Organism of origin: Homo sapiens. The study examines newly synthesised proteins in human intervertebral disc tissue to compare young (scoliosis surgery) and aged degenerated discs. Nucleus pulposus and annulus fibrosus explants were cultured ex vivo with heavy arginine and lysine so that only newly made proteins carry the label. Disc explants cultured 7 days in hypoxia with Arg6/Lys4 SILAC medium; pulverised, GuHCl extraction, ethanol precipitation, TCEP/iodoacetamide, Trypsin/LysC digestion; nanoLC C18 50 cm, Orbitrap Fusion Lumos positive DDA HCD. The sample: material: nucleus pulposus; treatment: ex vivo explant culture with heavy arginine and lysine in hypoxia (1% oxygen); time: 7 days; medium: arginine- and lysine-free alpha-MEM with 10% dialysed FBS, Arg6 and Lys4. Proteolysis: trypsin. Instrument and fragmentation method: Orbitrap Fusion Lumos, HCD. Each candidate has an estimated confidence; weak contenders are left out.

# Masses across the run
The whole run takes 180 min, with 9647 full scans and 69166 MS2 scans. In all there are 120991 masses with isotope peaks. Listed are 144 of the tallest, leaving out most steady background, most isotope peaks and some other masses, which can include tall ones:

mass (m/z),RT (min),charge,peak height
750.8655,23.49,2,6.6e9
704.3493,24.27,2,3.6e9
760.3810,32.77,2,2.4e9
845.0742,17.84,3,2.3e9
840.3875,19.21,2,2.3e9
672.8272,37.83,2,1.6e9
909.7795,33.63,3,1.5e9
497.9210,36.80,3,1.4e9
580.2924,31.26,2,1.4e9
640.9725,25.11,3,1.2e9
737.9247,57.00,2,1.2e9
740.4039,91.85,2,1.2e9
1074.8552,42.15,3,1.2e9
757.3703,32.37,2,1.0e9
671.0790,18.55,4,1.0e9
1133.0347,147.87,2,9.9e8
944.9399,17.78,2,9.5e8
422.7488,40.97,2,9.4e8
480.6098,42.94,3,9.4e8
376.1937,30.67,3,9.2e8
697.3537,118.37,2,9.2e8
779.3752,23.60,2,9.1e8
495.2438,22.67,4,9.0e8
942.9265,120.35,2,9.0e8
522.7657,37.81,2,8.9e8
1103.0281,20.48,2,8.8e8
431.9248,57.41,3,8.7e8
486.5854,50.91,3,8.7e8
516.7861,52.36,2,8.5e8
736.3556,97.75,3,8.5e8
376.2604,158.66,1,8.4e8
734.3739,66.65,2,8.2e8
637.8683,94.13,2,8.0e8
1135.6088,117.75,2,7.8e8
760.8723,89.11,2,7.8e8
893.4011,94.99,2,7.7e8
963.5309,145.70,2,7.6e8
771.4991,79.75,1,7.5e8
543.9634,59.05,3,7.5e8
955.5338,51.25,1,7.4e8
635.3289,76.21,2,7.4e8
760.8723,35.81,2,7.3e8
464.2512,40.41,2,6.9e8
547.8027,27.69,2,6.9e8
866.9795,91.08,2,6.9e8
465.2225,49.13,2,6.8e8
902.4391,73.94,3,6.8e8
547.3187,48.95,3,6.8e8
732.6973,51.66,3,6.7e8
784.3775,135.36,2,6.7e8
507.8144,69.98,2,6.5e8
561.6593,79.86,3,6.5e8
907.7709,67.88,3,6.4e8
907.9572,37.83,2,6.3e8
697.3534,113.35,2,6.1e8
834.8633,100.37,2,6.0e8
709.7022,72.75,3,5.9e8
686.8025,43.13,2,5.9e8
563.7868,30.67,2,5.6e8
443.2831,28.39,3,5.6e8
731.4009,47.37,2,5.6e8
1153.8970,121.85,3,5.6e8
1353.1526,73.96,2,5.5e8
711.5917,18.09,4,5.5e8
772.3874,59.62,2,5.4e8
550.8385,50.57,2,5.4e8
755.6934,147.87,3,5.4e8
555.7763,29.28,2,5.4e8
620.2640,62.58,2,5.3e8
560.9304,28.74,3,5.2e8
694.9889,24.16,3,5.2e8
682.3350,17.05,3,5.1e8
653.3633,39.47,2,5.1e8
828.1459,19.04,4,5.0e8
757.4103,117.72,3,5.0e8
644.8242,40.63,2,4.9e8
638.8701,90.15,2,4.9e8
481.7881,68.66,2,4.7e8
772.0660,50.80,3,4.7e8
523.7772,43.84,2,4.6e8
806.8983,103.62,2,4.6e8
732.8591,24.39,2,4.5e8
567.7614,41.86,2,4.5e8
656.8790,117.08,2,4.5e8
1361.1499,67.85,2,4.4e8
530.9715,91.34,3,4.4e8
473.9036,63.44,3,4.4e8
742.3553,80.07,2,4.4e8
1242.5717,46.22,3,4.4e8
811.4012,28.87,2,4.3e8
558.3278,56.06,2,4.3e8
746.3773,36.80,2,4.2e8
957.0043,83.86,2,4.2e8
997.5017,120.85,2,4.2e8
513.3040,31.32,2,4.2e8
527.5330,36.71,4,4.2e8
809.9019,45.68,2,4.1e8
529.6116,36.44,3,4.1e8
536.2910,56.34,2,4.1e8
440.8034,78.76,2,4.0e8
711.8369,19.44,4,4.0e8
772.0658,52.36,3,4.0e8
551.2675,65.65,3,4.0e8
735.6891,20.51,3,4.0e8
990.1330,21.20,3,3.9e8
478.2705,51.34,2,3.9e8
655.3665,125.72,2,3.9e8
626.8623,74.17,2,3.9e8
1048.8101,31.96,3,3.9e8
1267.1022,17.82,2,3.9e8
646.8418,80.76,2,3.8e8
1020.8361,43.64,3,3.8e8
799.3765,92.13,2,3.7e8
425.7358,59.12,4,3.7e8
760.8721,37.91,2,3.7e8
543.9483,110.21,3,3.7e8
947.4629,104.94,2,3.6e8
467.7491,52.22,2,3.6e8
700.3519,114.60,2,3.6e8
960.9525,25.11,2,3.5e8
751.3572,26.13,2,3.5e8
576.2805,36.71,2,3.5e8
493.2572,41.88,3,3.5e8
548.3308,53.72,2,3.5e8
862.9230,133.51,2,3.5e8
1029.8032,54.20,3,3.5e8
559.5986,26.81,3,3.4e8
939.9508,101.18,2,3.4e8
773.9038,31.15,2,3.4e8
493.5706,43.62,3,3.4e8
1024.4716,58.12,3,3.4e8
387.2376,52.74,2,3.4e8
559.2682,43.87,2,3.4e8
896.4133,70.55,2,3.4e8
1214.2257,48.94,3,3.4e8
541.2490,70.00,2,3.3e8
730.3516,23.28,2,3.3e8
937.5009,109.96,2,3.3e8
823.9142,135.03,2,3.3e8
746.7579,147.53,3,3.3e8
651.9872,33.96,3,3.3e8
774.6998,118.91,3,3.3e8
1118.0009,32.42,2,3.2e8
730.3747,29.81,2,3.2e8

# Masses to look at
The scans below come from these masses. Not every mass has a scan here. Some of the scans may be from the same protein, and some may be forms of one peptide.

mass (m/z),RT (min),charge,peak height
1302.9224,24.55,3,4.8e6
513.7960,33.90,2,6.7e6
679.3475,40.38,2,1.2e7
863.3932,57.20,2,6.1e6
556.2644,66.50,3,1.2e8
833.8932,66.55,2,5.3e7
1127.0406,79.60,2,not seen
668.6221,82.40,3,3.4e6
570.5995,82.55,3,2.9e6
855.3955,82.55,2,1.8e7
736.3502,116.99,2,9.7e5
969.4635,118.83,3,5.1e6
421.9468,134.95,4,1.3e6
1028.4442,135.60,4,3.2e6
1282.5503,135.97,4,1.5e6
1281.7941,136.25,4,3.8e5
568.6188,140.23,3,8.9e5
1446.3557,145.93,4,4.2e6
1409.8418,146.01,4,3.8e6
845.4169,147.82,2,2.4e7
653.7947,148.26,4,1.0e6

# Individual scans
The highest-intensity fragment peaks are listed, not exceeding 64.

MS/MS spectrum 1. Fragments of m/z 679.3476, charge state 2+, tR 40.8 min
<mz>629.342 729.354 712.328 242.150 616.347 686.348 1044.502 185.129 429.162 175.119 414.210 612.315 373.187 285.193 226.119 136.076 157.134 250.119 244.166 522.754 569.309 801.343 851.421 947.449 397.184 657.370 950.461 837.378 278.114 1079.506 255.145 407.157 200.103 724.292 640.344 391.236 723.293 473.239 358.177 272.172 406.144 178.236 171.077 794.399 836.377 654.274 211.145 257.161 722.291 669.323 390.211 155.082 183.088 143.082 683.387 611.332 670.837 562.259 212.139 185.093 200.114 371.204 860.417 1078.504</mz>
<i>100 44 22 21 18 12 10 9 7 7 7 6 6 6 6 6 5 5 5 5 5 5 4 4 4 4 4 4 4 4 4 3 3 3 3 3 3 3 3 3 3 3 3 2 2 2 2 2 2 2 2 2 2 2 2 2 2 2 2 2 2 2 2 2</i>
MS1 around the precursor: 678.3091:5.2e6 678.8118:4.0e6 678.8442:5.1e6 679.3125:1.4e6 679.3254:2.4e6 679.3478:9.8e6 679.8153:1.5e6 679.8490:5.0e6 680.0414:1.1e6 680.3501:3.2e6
Suggested sequence: (carb)-RVDTVDPPYPR - very likely
Annotation:
immonium Y: 136.076
y1: 175.119
b1: 200.114
y2-NH3: 255.145
y2: 272.172
int. PPY: 358.177
b3-NH3: 397.184
b3: 414.210
y5-NH3: 612.315
y5: 629.342
p-NH3++: 670.837
b6-NH3: 712.328
b6: 729.354

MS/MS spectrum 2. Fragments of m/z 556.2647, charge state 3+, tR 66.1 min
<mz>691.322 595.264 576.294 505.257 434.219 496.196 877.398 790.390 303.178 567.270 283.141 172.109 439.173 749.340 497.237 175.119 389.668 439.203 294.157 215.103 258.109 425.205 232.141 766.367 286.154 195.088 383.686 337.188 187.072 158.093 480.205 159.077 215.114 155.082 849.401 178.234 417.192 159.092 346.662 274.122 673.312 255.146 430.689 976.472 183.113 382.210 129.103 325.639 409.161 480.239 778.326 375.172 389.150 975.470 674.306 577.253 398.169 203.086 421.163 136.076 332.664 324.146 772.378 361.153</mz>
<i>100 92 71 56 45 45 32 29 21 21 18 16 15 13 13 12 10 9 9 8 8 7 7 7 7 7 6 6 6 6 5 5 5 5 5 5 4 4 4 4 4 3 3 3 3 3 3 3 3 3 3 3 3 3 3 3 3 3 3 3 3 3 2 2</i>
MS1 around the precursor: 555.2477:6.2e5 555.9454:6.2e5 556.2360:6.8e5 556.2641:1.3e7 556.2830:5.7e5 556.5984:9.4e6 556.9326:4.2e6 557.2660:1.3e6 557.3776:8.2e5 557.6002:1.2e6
Suggested sequence: DWHGVPGQVDAAMAGR - near certain
Annotation:
int. PG: 155.082
y1-NH3: 158.093
int. DA-CO: 159.077
immonium W: 159.092
y1: 175.119
int. DA: 187.072
int. HG: 195.088
int. AM: 203.086
int. VD: 215.103
y2-NH3: 215.114
y2: 232.141
int. DAA: 258.109
a2: 274.122
int. PGQ: 283.141
y3-NH3: 286.154
int. HGV: 294.157
y3: 303.178
int. WH: 324.146
b6++: 346.662
b7++: 375.172
int. VPGQ: 382.210
int. DAAM: 389.150
y4-NH3: 417.192
b3-H2O: 421.163
b8-NH3++: 430.689
y4: 434.219
b3: 439.173
b8++: 439.203
int. WHGV: 480.239
b4: 496.196
int. PGQVD: 497.237
y5: 505.257
a5: 567.270
y6: 576.294
b5-H2O: 577.253
b5: 595.264
y7-H2O: 673.312
b6-H2O: 674.306
y7: 691.322
b7: 749.340
y8-H2O: 772.378
y8: 790.390
a8: 849.401
b8: 877.398
y10: 975.470
b9: 976.472

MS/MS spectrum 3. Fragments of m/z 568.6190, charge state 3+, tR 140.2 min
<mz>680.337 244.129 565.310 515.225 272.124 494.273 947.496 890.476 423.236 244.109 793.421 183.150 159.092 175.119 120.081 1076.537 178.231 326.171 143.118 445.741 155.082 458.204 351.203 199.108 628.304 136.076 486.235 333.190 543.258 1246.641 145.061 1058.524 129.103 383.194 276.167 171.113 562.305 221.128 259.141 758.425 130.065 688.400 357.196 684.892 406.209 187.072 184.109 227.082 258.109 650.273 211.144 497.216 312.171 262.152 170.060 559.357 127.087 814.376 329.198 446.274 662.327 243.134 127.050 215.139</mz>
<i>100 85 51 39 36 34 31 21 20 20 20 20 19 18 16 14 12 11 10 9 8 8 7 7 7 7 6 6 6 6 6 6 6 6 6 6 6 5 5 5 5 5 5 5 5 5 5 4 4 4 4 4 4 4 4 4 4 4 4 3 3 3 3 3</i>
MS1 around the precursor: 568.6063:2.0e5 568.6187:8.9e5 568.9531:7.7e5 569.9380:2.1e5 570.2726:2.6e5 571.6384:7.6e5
Suggested sequence: (cam)-DVWGIEGPIDAAFTR - likely
Annotation:
immonium F: 120.081
int. GP-CO: 127.087
int. GI-CO: 143.118
a1: 145.061
int. GP: 155.082
immonium W: 159.092
int. GI: 171.113
y1: 175.119
int. PI-CO: 183.150
int. EG: 187.072
int. PI: 211.144
int. IE-CO: 215.139
int. IE: 243.134
int. WG: 244.109
a2: 244.129
int. DAA: 258.109
y2-NH3: 259.141
b2: 272.124
y2: 276.167
int. PID: 326.171
int. WGI: 357.196
int. GPID: 383.194
y3-NH3: 406.209
y3: 423.236
y8++: 445.741
b3: 458.204
int. WGIE: 486.235
y4: 494.273
b4-H2O: 497.216
b4: 515.225
y5: 565.310
b5: 628.304
y6-H2O: 662.327
y6: 680.337
y7: 793.421
b7: 814.376
y8: 890.476
y9: 947.496
y10-H2O: 1058.524
y10: 1076.537
y12: 1246.641

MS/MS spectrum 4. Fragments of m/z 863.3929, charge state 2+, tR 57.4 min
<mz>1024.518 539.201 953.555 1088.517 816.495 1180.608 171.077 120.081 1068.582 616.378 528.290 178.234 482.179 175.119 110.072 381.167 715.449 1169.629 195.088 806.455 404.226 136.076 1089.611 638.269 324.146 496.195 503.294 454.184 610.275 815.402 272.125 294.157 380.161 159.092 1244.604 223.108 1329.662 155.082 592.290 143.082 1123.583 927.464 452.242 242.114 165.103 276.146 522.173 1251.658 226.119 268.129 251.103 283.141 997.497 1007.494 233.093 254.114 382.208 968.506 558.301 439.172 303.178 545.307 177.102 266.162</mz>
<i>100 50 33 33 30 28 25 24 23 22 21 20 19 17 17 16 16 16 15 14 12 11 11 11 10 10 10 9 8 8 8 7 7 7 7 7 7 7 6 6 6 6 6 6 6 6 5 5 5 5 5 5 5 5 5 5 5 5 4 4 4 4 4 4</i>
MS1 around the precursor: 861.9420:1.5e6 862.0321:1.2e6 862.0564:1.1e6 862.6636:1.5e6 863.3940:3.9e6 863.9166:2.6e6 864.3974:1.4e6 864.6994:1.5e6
Suggested sequence: (carb)-DWHGVPGQVDAAM(ox)AGR - long shot
Annotation:
immonium H: 110.072
immonium W: 159.092
y1: 175.119
int. PGQ: 283.141
int. HGV: 294.157
y3: 303.178
int. WHG: 381.167
int. VPGQ: 382.208
a3: 454.184
b3: 482.179
y6-CH4SO: 528.290
b4: 539.201
y6: 592.290
a5: 610.275
b5: 638.269
y10-CH4SO: 927.464
y11-CH4SO: 1024.518
y11: 1088.517
y12-CH4SO: 1123.583
y13-CH4SO: 1180.608
y13: 1244.604

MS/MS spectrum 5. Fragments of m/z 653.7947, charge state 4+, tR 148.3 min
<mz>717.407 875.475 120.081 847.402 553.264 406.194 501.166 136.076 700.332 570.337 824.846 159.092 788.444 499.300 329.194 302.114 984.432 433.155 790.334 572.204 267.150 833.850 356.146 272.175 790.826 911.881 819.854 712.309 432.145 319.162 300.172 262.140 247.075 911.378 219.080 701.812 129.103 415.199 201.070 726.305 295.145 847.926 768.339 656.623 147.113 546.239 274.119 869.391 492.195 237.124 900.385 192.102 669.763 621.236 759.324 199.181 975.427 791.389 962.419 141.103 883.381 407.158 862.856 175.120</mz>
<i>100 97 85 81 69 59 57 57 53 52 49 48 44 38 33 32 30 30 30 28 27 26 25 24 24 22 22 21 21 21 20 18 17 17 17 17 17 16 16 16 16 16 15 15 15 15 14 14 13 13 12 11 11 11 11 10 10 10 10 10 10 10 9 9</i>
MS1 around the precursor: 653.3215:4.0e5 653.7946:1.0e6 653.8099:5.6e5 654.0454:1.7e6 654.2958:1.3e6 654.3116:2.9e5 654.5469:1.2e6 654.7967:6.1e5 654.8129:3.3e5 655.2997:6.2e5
Suggested sequence: MDWLVPATC(cam)EPIQSVFFFSGDK with a calcium ion in place of two protons (+37.947 Da); the site is not settled - very likely
Annotation:
immonium F: 120.081
y1-H2O: 129.103
y1: 147.113
immonium W: 159.092
a2: 219.080
b2: 247.075
y2: 262.140
y3: 319.162
y4: 406.194
int. FSGD: 407.158
y7-H2O++: 415.199
b3: 433.155
b4: 546.239
y5: 553.264
y6: 700.332
y7: 847.402
y15++: 900.385
y17-H2O++: 975.427
y17++: 984.432

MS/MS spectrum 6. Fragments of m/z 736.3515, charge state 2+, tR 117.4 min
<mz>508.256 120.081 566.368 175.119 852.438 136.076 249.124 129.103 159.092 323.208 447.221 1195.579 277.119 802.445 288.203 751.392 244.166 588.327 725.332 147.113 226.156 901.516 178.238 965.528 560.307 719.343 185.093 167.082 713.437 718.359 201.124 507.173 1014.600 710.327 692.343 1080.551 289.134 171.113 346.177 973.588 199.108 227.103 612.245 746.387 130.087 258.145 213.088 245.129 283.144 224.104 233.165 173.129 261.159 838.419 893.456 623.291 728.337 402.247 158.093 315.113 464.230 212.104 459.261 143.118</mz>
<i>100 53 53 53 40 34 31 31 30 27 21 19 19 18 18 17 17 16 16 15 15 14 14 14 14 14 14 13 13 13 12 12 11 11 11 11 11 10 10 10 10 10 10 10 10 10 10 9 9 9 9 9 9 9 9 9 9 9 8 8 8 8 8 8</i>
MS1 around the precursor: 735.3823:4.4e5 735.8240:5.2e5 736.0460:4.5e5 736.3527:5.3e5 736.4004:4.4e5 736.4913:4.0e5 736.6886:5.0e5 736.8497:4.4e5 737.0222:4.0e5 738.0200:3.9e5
Suggested sequence: FEDDITYWLNR - very likely
Annotation:
immonium F: 120.081
immonium Y: 136.076
y1-NH3: 158.093
immonium W: 159.092
y1: 175.119
a2: 249.124
b2: 277.119
y3: 402.247
b4: 507.173
y4: 588.327
y5: 751.392
y6: 852.438
y7: 965.528
y8: 1080.551
y9: 1195.579

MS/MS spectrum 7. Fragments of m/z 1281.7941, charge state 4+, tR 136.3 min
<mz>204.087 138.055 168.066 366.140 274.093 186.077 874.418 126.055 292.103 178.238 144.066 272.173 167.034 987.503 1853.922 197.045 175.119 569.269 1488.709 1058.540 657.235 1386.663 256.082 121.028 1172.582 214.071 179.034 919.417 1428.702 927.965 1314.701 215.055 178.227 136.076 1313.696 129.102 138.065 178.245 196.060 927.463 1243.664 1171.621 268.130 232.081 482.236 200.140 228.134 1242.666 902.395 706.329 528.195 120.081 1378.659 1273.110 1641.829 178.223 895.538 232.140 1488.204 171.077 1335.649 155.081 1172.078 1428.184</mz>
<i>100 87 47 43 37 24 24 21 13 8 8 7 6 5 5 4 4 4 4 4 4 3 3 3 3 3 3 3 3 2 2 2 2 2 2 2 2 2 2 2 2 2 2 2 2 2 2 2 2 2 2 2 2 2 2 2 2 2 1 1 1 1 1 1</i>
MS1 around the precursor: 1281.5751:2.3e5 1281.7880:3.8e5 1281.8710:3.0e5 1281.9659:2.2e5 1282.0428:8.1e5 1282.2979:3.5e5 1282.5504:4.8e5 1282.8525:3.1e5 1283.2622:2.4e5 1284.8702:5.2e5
Suggested sequence: NISDGFDGIPDNVDAALALPAHSYSGR plus an N-glycan near 2352 Da; its composition is open - very likely
Annotation:
immonium F: 120.081
immonium Y: 136.076
oxonium HexNAc fragment: 138.055
oxonium HexNAc fragment: 144.066
oxonium HexNAc-2H2O: 168.066
y1: 175.119
oxonium HexNAc-H2O: 186.077
a2: 200.140
oxonium HexNAc: 204.087
b2: 228.134
y2: 232.140
oxonium NeuAc-H2O: 274.093
oxonium NeuAc: 292.103
oxonium HexHexNAc: 366.140
y4: 482.236
oxonium Hex2HexNAc: 528.195
y5: 569.269
oxonium HexHexNAcNeuAc: 657.235
y6: 706.329
y8: 874.418
b9-NH3: 902.395
b9: 919.417
y18++: 927.463
y18++ isotope: 927.965
y9: 987.503
y10: 1058.540
y11: 1171.621
y23++: 1172.078
y23++ isotope: 1172.582
y12: 1242.666
y12 isotope: 1243.664
y25++: 1273.110
y13: 1313.696
y13 isotope: 1314.701
Y0++: 1386.663
Y1++: 1488.204
Y1++ isotope: 1488.709
y16: 1641.829
y18: 1853.922

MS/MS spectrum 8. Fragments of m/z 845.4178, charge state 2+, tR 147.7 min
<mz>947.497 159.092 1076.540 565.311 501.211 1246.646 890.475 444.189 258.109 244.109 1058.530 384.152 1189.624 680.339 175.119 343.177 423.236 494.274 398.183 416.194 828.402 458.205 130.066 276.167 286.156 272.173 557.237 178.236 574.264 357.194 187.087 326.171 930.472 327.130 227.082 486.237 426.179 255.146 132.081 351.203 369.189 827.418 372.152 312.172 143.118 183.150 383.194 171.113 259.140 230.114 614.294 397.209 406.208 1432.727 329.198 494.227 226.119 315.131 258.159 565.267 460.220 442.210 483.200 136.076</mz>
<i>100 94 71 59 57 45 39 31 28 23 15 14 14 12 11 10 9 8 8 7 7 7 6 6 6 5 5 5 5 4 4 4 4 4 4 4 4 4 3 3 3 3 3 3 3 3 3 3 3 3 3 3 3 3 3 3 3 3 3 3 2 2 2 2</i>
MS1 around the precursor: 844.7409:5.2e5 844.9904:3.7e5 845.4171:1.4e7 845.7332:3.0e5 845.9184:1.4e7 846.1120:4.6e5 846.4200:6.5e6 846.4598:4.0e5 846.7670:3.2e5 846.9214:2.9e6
Suggested sequence: (carb)-DVWGIEGPIDAAFTR - very likely
Annotation:
int. GI-CO: 143.118
immonium W: 159.092
int. GI: 171.113
y1: 175.119
a2: 230.114
int. WG: 244.109
b2: 258.109
y2-H2O: 258.159
y2-NH3: 259.140
y2: 276.167
int. VW: 286.156
int. PID: 326.171
int. VWG: 343.177
int. WGI: 357.194
int. GPID: 383.194
int. IEGP: 397.209
y3-NH3: 406.208
a3: 416.194
y3: 423.236
b3-H2O: 426.179
b3: 444.189
b4-H2O: 483.200
int. WGIE: 486.237
y4: 494.274
b4: 501.211
y5: 565.311
b5: 614.294
y6: 680.339
y8: 890.475
y9-NH3: 930.472
y9: 947.497
y10-H2O: 1058.530
y10: 1076.540
y11: 1189.624
y12: 1246.646
y13: 1432.727

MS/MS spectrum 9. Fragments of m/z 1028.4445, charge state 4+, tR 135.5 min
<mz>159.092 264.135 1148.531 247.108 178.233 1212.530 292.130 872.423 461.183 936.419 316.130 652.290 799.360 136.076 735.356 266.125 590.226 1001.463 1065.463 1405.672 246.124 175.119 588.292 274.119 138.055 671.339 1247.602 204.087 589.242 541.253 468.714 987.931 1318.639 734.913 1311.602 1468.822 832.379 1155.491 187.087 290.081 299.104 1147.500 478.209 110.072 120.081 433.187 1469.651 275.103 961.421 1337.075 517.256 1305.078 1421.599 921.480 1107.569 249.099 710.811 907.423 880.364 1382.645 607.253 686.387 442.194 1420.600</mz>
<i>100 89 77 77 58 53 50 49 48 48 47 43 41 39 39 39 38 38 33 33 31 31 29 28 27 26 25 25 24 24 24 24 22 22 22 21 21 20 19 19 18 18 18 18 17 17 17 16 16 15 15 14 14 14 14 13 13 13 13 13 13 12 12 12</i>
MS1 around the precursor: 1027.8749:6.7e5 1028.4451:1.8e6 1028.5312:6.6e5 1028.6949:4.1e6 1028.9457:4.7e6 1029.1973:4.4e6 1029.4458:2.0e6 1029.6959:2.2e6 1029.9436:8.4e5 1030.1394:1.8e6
Suggested sequence: QYWEYQFQHQPSQEEC(cam)EGSSLSAVFEHFAMM(ox)QR - likely; else QYWEYQFQHQPSQEEC(cam)EGSSLSAVFEHFAM(ox)MQR - long shot
Positional isomers that this scan does not fully resolve.
Annotation (first sequence):
immonium H: 110.072
immonium F: 120.081
immonium Y: 136.076
immonium W: 159.092
y1: 175.119
a2: 264.135
int. QH: 266.125
b2-H2O: 274.119
b2-NH3: 275.103
int. EC(cam): 290.081
b2: 292.130
int. WE: 316.130
y3-NH3: 433.187
int. PSQE: 442.194
b3-NH3: 461.183
y7++: 468.714
b3: 478.209
y4-CH4SO: 517.256
int. QFQH: 541.253
y5-CH4SO: 588.292
b4-H2O: 589.242
b4-NH3: 590.226
b4: 607.253
y5: 652.290
b10-H2O++: 710.811
y6: 799.360
y7-CH4SO: 872.423
b6-H2O: 880.364
y16++: 907.423
y7: 936.419
y8-CH4SO: 1001.463
y8: 1065.463
y9-CH4SO: 1148.531
b8-H2O: 1155.491
y9: 1212.530
y10-CH4SO: 1247.602
y23-CH4SO++: 1305.078
y10: 1311.602
y11-CH4SO: 1318.639
y23++: 1337.075
y11: 1382.645
y12-CH4SO: 1405.672
b10-H2O: 1420.600
b10-NH3: 1421.599

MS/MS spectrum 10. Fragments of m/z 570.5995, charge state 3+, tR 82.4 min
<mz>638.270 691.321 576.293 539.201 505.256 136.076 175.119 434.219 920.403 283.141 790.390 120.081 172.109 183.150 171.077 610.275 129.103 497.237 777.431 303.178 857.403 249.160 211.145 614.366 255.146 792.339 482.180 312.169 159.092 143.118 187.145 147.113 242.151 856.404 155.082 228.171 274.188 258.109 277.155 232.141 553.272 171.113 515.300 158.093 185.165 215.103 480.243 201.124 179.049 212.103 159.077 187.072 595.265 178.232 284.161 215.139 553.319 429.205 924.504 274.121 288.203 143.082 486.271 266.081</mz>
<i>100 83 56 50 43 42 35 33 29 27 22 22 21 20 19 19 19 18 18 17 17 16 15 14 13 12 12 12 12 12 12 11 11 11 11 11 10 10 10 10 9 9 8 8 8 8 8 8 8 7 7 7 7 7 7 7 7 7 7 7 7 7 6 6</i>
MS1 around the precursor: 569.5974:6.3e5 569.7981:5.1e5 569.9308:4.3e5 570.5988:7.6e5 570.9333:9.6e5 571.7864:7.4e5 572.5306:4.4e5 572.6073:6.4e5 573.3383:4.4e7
Compared with scan 2, this peptide measures about 43.00 Da heavier. The peaks in common include scan 2's y1, y2, y3, y4, y5, y6, y7 and y8. Moved by the same mass: scan 2's b3 to 482.180, b4 to 539.201, b5 to 638.270, b7 to 792.339, b8 to 920.403.
Suggested sequence: (carb)-DWHGVPGQVDAAMAGR - very likely
Annotation:
int. AA: 143.082
int. PG: 155.082
y1-NH3: 158.093
int. DA-CO: 159.077
immonium W: 159.092
y1: 175.119
int. DA: 187.072
int. VD: 215.103
y2: 232.141
int. DAA: 258.109
int. AAM: 274.121
int. PGQ: 283.141
y3: 303.178
y4: 434.219
b3: 482.180
int. PGQVD: 497.237
y5: 505.256
b4: 539.201
y6: 576.293
a5: 610.275
b5: 638.270
y7: 691.321
y8: 790.390
b7: 792.339
b8: 920.403

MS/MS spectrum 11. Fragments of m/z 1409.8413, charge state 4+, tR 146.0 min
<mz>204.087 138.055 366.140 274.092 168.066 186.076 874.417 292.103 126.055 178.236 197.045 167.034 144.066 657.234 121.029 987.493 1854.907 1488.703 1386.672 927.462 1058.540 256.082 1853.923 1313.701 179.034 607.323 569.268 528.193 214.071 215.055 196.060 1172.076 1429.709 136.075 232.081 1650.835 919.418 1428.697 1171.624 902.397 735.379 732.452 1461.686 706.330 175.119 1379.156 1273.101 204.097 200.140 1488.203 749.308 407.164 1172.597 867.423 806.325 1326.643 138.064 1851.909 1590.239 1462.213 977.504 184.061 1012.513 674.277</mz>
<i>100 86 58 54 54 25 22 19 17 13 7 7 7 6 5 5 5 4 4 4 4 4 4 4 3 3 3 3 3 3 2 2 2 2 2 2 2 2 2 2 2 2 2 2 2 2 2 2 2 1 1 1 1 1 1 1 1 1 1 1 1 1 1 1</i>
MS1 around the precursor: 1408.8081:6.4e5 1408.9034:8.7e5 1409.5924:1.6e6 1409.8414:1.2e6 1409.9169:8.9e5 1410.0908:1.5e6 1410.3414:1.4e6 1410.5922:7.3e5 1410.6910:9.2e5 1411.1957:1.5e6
Suggested sequence: NISDGFDGIPDNVDAALALPAHSYSGR plus an N-glycan near 2864 Da; its composition is open - very likely
Annotation:
immonium Y: 136.075
oxonium HexNAc fragment: 138.055
oxonium HexNAc fragment: 144.066
oxonium HexNAc-2H2O: 168.066
y1: 175.119
oxonium HexNAc-H2O: 186.076
a2: 200.140
oxonium HexNAc: 204.087
oxonium HexHexNAc: 366.140
oxonium Hex2HexNAc: 528.193
y5: 569.268
y6: 706.330
b7: 749.308
b8: 806.325
y8: 874.417
b9-NH3: 902.397
b9: 919.418
y18++: 927.462
y9: 987.493
y20++: 1012.513
y10: 1058.540
y11: 1171.624
y23++: 1172.076
y25++: 1273.101
y13: 1313.701
Y0++: 1386.672
Y1++: 1488.203
Y1++ isotope: 1488.703
y18: 1853.923

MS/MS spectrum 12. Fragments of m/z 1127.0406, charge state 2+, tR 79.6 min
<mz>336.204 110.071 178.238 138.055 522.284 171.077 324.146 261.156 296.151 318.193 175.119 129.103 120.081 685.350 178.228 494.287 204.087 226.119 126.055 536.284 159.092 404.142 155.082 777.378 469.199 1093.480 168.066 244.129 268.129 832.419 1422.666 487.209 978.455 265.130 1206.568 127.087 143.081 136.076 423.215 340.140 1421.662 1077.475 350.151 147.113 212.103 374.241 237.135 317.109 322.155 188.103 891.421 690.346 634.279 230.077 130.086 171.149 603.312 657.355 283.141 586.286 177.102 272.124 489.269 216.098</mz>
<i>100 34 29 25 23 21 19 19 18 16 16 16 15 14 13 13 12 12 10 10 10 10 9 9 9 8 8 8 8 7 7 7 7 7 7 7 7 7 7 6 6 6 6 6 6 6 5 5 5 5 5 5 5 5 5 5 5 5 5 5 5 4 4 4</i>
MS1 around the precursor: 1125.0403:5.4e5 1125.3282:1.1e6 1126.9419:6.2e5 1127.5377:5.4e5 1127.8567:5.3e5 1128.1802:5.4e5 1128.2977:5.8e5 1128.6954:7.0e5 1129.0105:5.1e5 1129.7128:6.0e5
Suggested sequence: VVHWYFSQLDSNSSNDINK - very likely
Annotation:
immonium H: 110.071
immonium F: 120.081
y1-H2O: 129.103
y1-NH3: 130.086
immonium Y: 136.076
y1: 147.113
immonium W: 159.092
a2: 171.149
int. SQ-CO: 188.103
int. SQ: 216.098
int. ND: 230.077
int. VH: 237.135
y2-NH3: 244.129
y2: 261.156
int. HW-CO: 296.151
int. DSN: 317.109
b3-H2O: 318.193
int. WY-CO: 322.155
int. HW: 324.146
b3: 336.204
int. WY: 350.151
y3: 374.241
int. DSNS: 404.142
int. VHW: 423.215
int. HWY: 487.209
y4: 489.269
a4: 494.287
b4: 522.284
y5-NH3: 586.286
y5: 603.312
int. HWYF: 634.279
a5: 657.355
b5: 685.350
y6: 690.346
y7: 777.378
b6: 832.419
y8: 891.421
y9: 978.455
y10: 1093.480
y11: 1206.568
y13: 1421.662
y13 isotope: 1422.666

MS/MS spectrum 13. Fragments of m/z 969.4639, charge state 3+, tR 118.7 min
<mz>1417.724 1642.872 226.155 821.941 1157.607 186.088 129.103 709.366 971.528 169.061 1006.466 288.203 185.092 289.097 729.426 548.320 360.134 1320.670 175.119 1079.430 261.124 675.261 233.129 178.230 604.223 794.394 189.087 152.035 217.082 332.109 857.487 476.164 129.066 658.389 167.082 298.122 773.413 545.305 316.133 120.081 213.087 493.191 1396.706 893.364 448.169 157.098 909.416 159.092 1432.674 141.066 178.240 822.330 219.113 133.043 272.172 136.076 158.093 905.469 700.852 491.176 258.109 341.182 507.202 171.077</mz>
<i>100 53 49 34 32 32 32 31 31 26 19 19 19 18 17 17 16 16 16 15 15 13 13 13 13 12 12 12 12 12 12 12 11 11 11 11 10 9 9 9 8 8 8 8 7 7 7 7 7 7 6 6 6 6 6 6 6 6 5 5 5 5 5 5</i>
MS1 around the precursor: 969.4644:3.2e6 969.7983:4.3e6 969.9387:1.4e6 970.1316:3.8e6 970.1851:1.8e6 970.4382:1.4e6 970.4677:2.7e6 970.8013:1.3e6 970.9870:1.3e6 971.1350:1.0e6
Suggested sequence: GQPSMC(cam)QAFAADPKPYWNQALQELR - near certain
Annotation:
immonium F: 120.081
immonium C(cam): 133.043
immonium Y: 136.076
int. PS-CO: 157.098
a2: 158.093
immonium W: 159.092
int. PS-H2O: 167.082
b2-NH3: 169.061
y1: 175.119
int. PS: 185.092
b2: 186.088
int. DP: 213.087
int. AF: 219.113
int. PK: 226.155
int. PY-CO: 233.129
int. QE: 258.109
int. PY: 261.124
y2: 288.203
int. C(cam)Q: 289.097
int. PSM-H2O: 298.122
int. PSM: 316.133
int. DPK: 341.182
int. C(cam)QA: 360.134
int. PSMC(cam): 476.164
int. MC(cam)QA: 491.176
int. C(cam)QAF: 507.202
y4: 545.305
int. PSMC(cam)Q: 604.223
y5: 658.389
int. PSMC(cam)QA: 675.261
y11-NH3++: 700.852
y11++: 709.366
y6: 729.426
y12++: 773.413
y13++: 821.941
y7: 857.487
y8: 971.528
y9: 1157.607
y10: 1320.670
y11: 1417.724
y13: 1642.872

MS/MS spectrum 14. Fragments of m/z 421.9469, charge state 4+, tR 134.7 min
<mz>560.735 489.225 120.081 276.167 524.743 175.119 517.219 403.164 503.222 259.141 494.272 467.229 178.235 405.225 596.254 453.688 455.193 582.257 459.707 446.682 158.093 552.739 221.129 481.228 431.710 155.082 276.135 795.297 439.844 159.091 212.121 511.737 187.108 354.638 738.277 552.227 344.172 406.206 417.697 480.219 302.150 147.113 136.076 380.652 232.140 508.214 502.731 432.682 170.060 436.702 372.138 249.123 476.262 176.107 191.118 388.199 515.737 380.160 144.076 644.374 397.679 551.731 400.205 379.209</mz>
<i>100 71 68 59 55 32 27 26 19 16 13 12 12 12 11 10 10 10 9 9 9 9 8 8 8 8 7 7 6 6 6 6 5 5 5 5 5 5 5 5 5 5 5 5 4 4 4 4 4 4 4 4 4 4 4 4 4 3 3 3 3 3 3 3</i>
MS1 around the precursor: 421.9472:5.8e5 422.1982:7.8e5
Suggested sequence: DVWGIEGPIDAAFTR plus a calcium ion in place of two protons (+37.947 Da), site not determined - toss-up
Annotation:
immonium F: 120.081
y1-NH3: 158.093
immonium W: 159.091
y1: 175.119
y3++: 212.121
y2-NH3: 259.141
y2: 276.167
y3-H2O: 405.225
y3-NH3: 406.206
y4-H2O: 476.262
y4: 494.272
b6: 738.277
b7: 795.297

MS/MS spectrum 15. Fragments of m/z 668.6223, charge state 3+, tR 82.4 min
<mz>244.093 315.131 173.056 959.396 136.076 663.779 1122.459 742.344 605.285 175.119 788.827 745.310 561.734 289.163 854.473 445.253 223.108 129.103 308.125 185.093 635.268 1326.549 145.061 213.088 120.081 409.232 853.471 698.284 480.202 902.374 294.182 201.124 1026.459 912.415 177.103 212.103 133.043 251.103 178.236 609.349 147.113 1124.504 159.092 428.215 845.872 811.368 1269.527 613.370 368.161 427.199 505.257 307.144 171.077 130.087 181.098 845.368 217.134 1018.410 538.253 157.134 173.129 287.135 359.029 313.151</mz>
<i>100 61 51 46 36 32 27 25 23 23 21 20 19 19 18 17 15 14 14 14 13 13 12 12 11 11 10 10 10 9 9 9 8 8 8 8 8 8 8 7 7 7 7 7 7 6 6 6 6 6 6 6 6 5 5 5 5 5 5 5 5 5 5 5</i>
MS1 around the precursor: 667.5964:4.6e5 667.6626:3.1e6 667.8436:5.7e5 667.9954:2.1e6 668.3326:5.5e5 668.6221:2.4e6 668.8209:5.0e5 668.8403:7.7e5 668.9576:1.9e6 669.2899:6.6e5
Suggested sequence: (carb)-EAALSYGFYGC(cam)HC(cam)GVGGR - very likely
Annotation:
immonium F: 120.081
immonium C(cam): 133.043
immonium Y: 136.076
a1: 145.061
b1: 173.056
int. LS-CO: 173.129
y1: 175.119
int. LS: 201.124
int. SY-CO: 223.108
b2: 244.093
int. SY: 251.103
a3: 287.135
y3: 289.163
int. SYG: 308.125
b3: 315.131
int. YGF: 368.161
b4: 428.215
y5: 445.253
y9++: 480.202
y10++: 561.734
y6: 605.285
y11++: 635.268
y12++: 663.779
y7: 742.344
y13++: 745.310
y14++: 788.827
y15++: 845.368
y15++ isotope: 845.872
y8: 902.374
y9: 959.396
y10: 1122.459
y11: 1269.527
y12: 1326.549

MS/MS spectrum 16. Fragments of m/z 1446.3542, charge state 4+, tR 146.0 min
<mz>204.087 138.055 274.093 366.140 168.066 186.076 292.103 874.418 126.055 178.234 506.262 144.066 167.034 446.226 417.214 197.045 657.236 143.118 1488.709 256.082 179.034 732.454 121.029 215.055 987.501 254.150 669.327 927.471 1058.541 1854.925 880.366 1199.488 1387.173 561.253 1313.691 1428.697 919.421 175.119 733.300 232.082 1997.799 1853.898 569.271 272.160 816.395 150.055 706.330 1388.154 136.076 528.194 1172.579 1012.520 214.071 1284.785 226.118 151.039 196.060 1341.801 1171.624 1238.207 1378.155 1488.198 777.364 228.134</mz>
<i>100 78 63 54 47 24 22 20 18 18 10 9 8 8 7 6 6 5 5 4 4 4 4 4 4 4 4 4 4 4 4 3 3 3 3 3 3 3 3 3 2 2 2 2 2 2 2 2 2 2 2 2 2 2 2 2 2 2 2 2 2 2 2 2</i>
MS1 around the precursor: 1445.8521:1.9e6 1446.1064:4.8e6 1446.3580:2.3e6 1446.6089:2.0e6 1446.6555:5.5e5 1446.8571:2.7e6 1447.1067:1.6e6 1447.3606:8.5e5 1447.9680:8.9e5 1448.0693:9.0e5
Suggested sequence: no peptide assigned

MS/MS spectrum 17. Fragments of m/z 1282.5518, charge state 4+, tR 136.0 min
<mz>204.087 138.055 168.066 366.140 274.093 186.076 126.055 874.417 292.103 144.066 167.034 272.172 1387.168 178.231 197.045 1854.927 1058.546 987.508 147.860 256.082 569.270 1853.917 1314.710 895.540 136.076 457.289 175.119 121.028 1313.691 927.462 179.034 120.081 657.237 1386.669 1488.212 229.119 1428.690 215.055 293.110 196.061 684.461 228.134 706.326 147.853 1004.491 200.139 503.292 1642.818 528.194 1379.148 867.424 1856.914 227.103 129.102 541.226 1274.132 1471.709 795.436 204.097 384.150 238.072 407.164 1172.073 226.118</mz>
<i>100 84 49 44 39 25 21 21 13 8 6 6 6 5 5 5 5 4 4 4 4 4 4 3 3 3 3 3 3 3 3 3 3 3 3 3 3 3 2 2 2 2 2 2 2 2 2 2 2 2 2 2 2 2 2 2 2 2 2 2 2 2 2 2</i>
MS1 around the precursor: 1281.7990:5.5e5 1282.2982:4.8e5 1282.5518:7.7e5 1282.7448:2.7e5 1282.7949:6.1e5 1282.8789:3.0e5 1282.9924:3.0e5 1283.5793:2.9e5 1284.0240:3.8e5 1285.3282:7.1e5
Suggested sequence: NISDGFDGIPDNVDAALALPAHSYSGR, glycosylated (about 2353 Da of glycan, composition uncertain), taking the precursor as the M+2 isotope peak - very likely
Annotation:
immonium F: 120.081
immonium Y: 136.076
oxonium HexNAc fragment: 138.055
oxonium HexNAc fragment: 144.066
oxonium HexNAc-2H2O: 168.066
y1: 175.119
oxonium HexNAc-H2O: 186.076
a2: 200.139
oxonium HexNAc: 204.087
b2: 228.134
oxonium HexHexNAc: 366.140
oxonium Hex2HexNAc: 528.194
int. PDNVD: 541.226
y5: 569.270
y6: 706.326
y8: 874.417
y18++: 927.462
y9: 987.508
y10: 1058.546
y23++: 1172.073
y13: 1313.691
Y0++: 1386.669
Y0++ isotope: 1387.168
Y1++: 1488.212
y18: 1853.917
y18 isotope: 1854.927

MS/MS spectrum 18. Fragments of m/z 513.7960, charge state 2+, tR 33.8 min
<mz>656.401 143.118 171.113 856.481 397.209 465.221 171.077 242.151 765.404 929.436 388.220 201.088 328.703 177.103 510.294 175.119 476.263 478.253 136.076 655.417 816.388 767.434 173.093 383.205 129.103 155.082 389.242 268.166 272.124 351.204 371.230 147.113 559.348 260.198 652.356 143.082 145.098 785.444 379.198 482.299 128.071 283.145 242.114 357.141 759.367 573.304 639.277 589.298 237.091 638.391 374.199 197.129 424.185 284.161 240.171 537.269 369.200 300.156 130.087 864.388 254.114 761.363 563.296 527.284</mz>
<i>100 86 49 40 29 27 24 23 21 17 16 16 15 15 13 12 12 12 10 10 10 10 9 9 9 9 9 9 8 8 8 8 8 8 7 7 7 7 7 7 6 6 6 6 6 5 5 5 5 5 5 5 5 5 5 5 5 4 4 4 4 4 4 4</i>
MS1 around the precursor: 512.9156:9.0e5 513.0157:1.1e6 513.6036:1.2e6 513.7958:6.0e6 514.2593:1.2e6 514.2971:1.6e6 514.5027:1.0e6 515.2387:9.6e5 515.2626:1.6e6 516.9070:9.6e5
Suggested sequence: AVAQ(deam)PGLQ(deam)LK - near certain
Annotation:
y1-H2O: 129.103
y1-NH3: 130.087
a2: 143.118
y1: 147.113
int. PG: 155.082
b2: 171.113
int. AQ(deam)-CO: 173.093
int. AQ(deam): 201.088
b3: 242.151
y2: 260.198
int. PGL: 268.166
int. VAQ(deam): 300.156
y6++: 328.703
y3-H2O: 371.230
y3: 389.242
int. VAQ(deam)P: 397.209
int. PGLQ(deam)L: 510.294
y5: 559.348
y6: 656.401
y7: 785.444
y8: 856.481

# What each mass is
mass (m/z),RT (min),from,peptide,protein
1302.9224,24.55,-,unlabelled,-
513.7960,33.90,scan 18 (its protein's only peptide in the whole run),AVAQ(deam)PGLQ(deam)LK,THBS3 (rests on one peptide)
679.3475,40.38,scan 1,(carb)-RVDTVDPPYPR,VTN
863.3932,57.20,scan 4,(carb)-DWHGVPGQVDAAM(ox)AGR (only a guess),"VTN, if the peptide is right"
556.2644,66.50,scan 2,DWHGVPGQVDAAMAGR,VTN
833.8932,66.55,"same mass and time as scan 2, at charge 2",DWHGVPGQVDAAMAGR,VTN
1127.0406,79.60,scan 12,VVHWYFSQLDSNSSNDINK,SMOC1
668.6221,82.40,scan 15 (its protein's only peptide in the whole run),(carb)-EAALSYGFYGC(cam)HC(cam)GVGGR,PLA2G2A (rests on one peptide)
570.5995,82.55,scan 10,(carb)-DWHGVPGQVDAAMAGR,VTN
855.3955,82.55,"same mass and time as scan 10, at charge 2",(carb)-DWHGVPGQVDAAMAGR,VTN
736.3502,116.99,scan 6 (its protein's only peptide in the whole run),FEDDITYWLNR,ECRG4 (rests on one peptide)
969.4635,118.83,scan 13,GQPSMC(cam)QAFAADPKPYWNQALQELR,FGFBP2
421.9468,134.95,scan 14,"DVWGIEGPIDAAFTR and a calcium ion in place of two protons (+37.947 Da), position not fixed by the fragments (only a guess)","VTN, if the peptide is right"
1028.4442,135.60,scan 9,QYWEYQFQHQPSQEEC(cam)EGSSLSAVFEHFAMM(ox)QR (site uncertain),VTN
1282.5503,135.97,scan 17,"NISDGFDGIPDNVDAALALPAHSYSGR carrying about 2353 Da of N-glycan of unsettled composition, taking the precursor as the M+2 isotope peak",VTN
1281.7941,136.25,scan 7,"NISDGFDGIPDNVDAALALPAHSYSGR with an N-glycan of about 2352 Da, composition not settled",VTN
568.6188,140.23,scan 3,(cam)-DVWGIEGPIDAAFTR (uncertain),"VTN, if the peptide is right"
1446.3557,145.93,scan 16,unlabelled,-
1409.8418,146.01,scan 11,NISDGFDGIPDNVDAALALPAHSYSGR plus an N-glycan near 2864 Da; its composition is open,VTN
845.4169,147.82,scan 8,(carb)-DVWGIEGPIDAAFTR,VTN
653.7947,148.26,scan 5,MDWLVPATC(cam)EPIQSVFFFSGDK + a calcium ion in place of two protons (+37.947 Da) (site open),VTN

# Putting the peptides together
- Scans 1, 2, 5, 7, 8, 9, 10, 11 and 17: 6 peptides of Vitronectin (VTN, P04004). These scans cover residues 198-212, 242-268, 278-310, 338-353, 422-443 and 453-463 of its 478 residues. Scans 3, 4 and 14 may belong here too.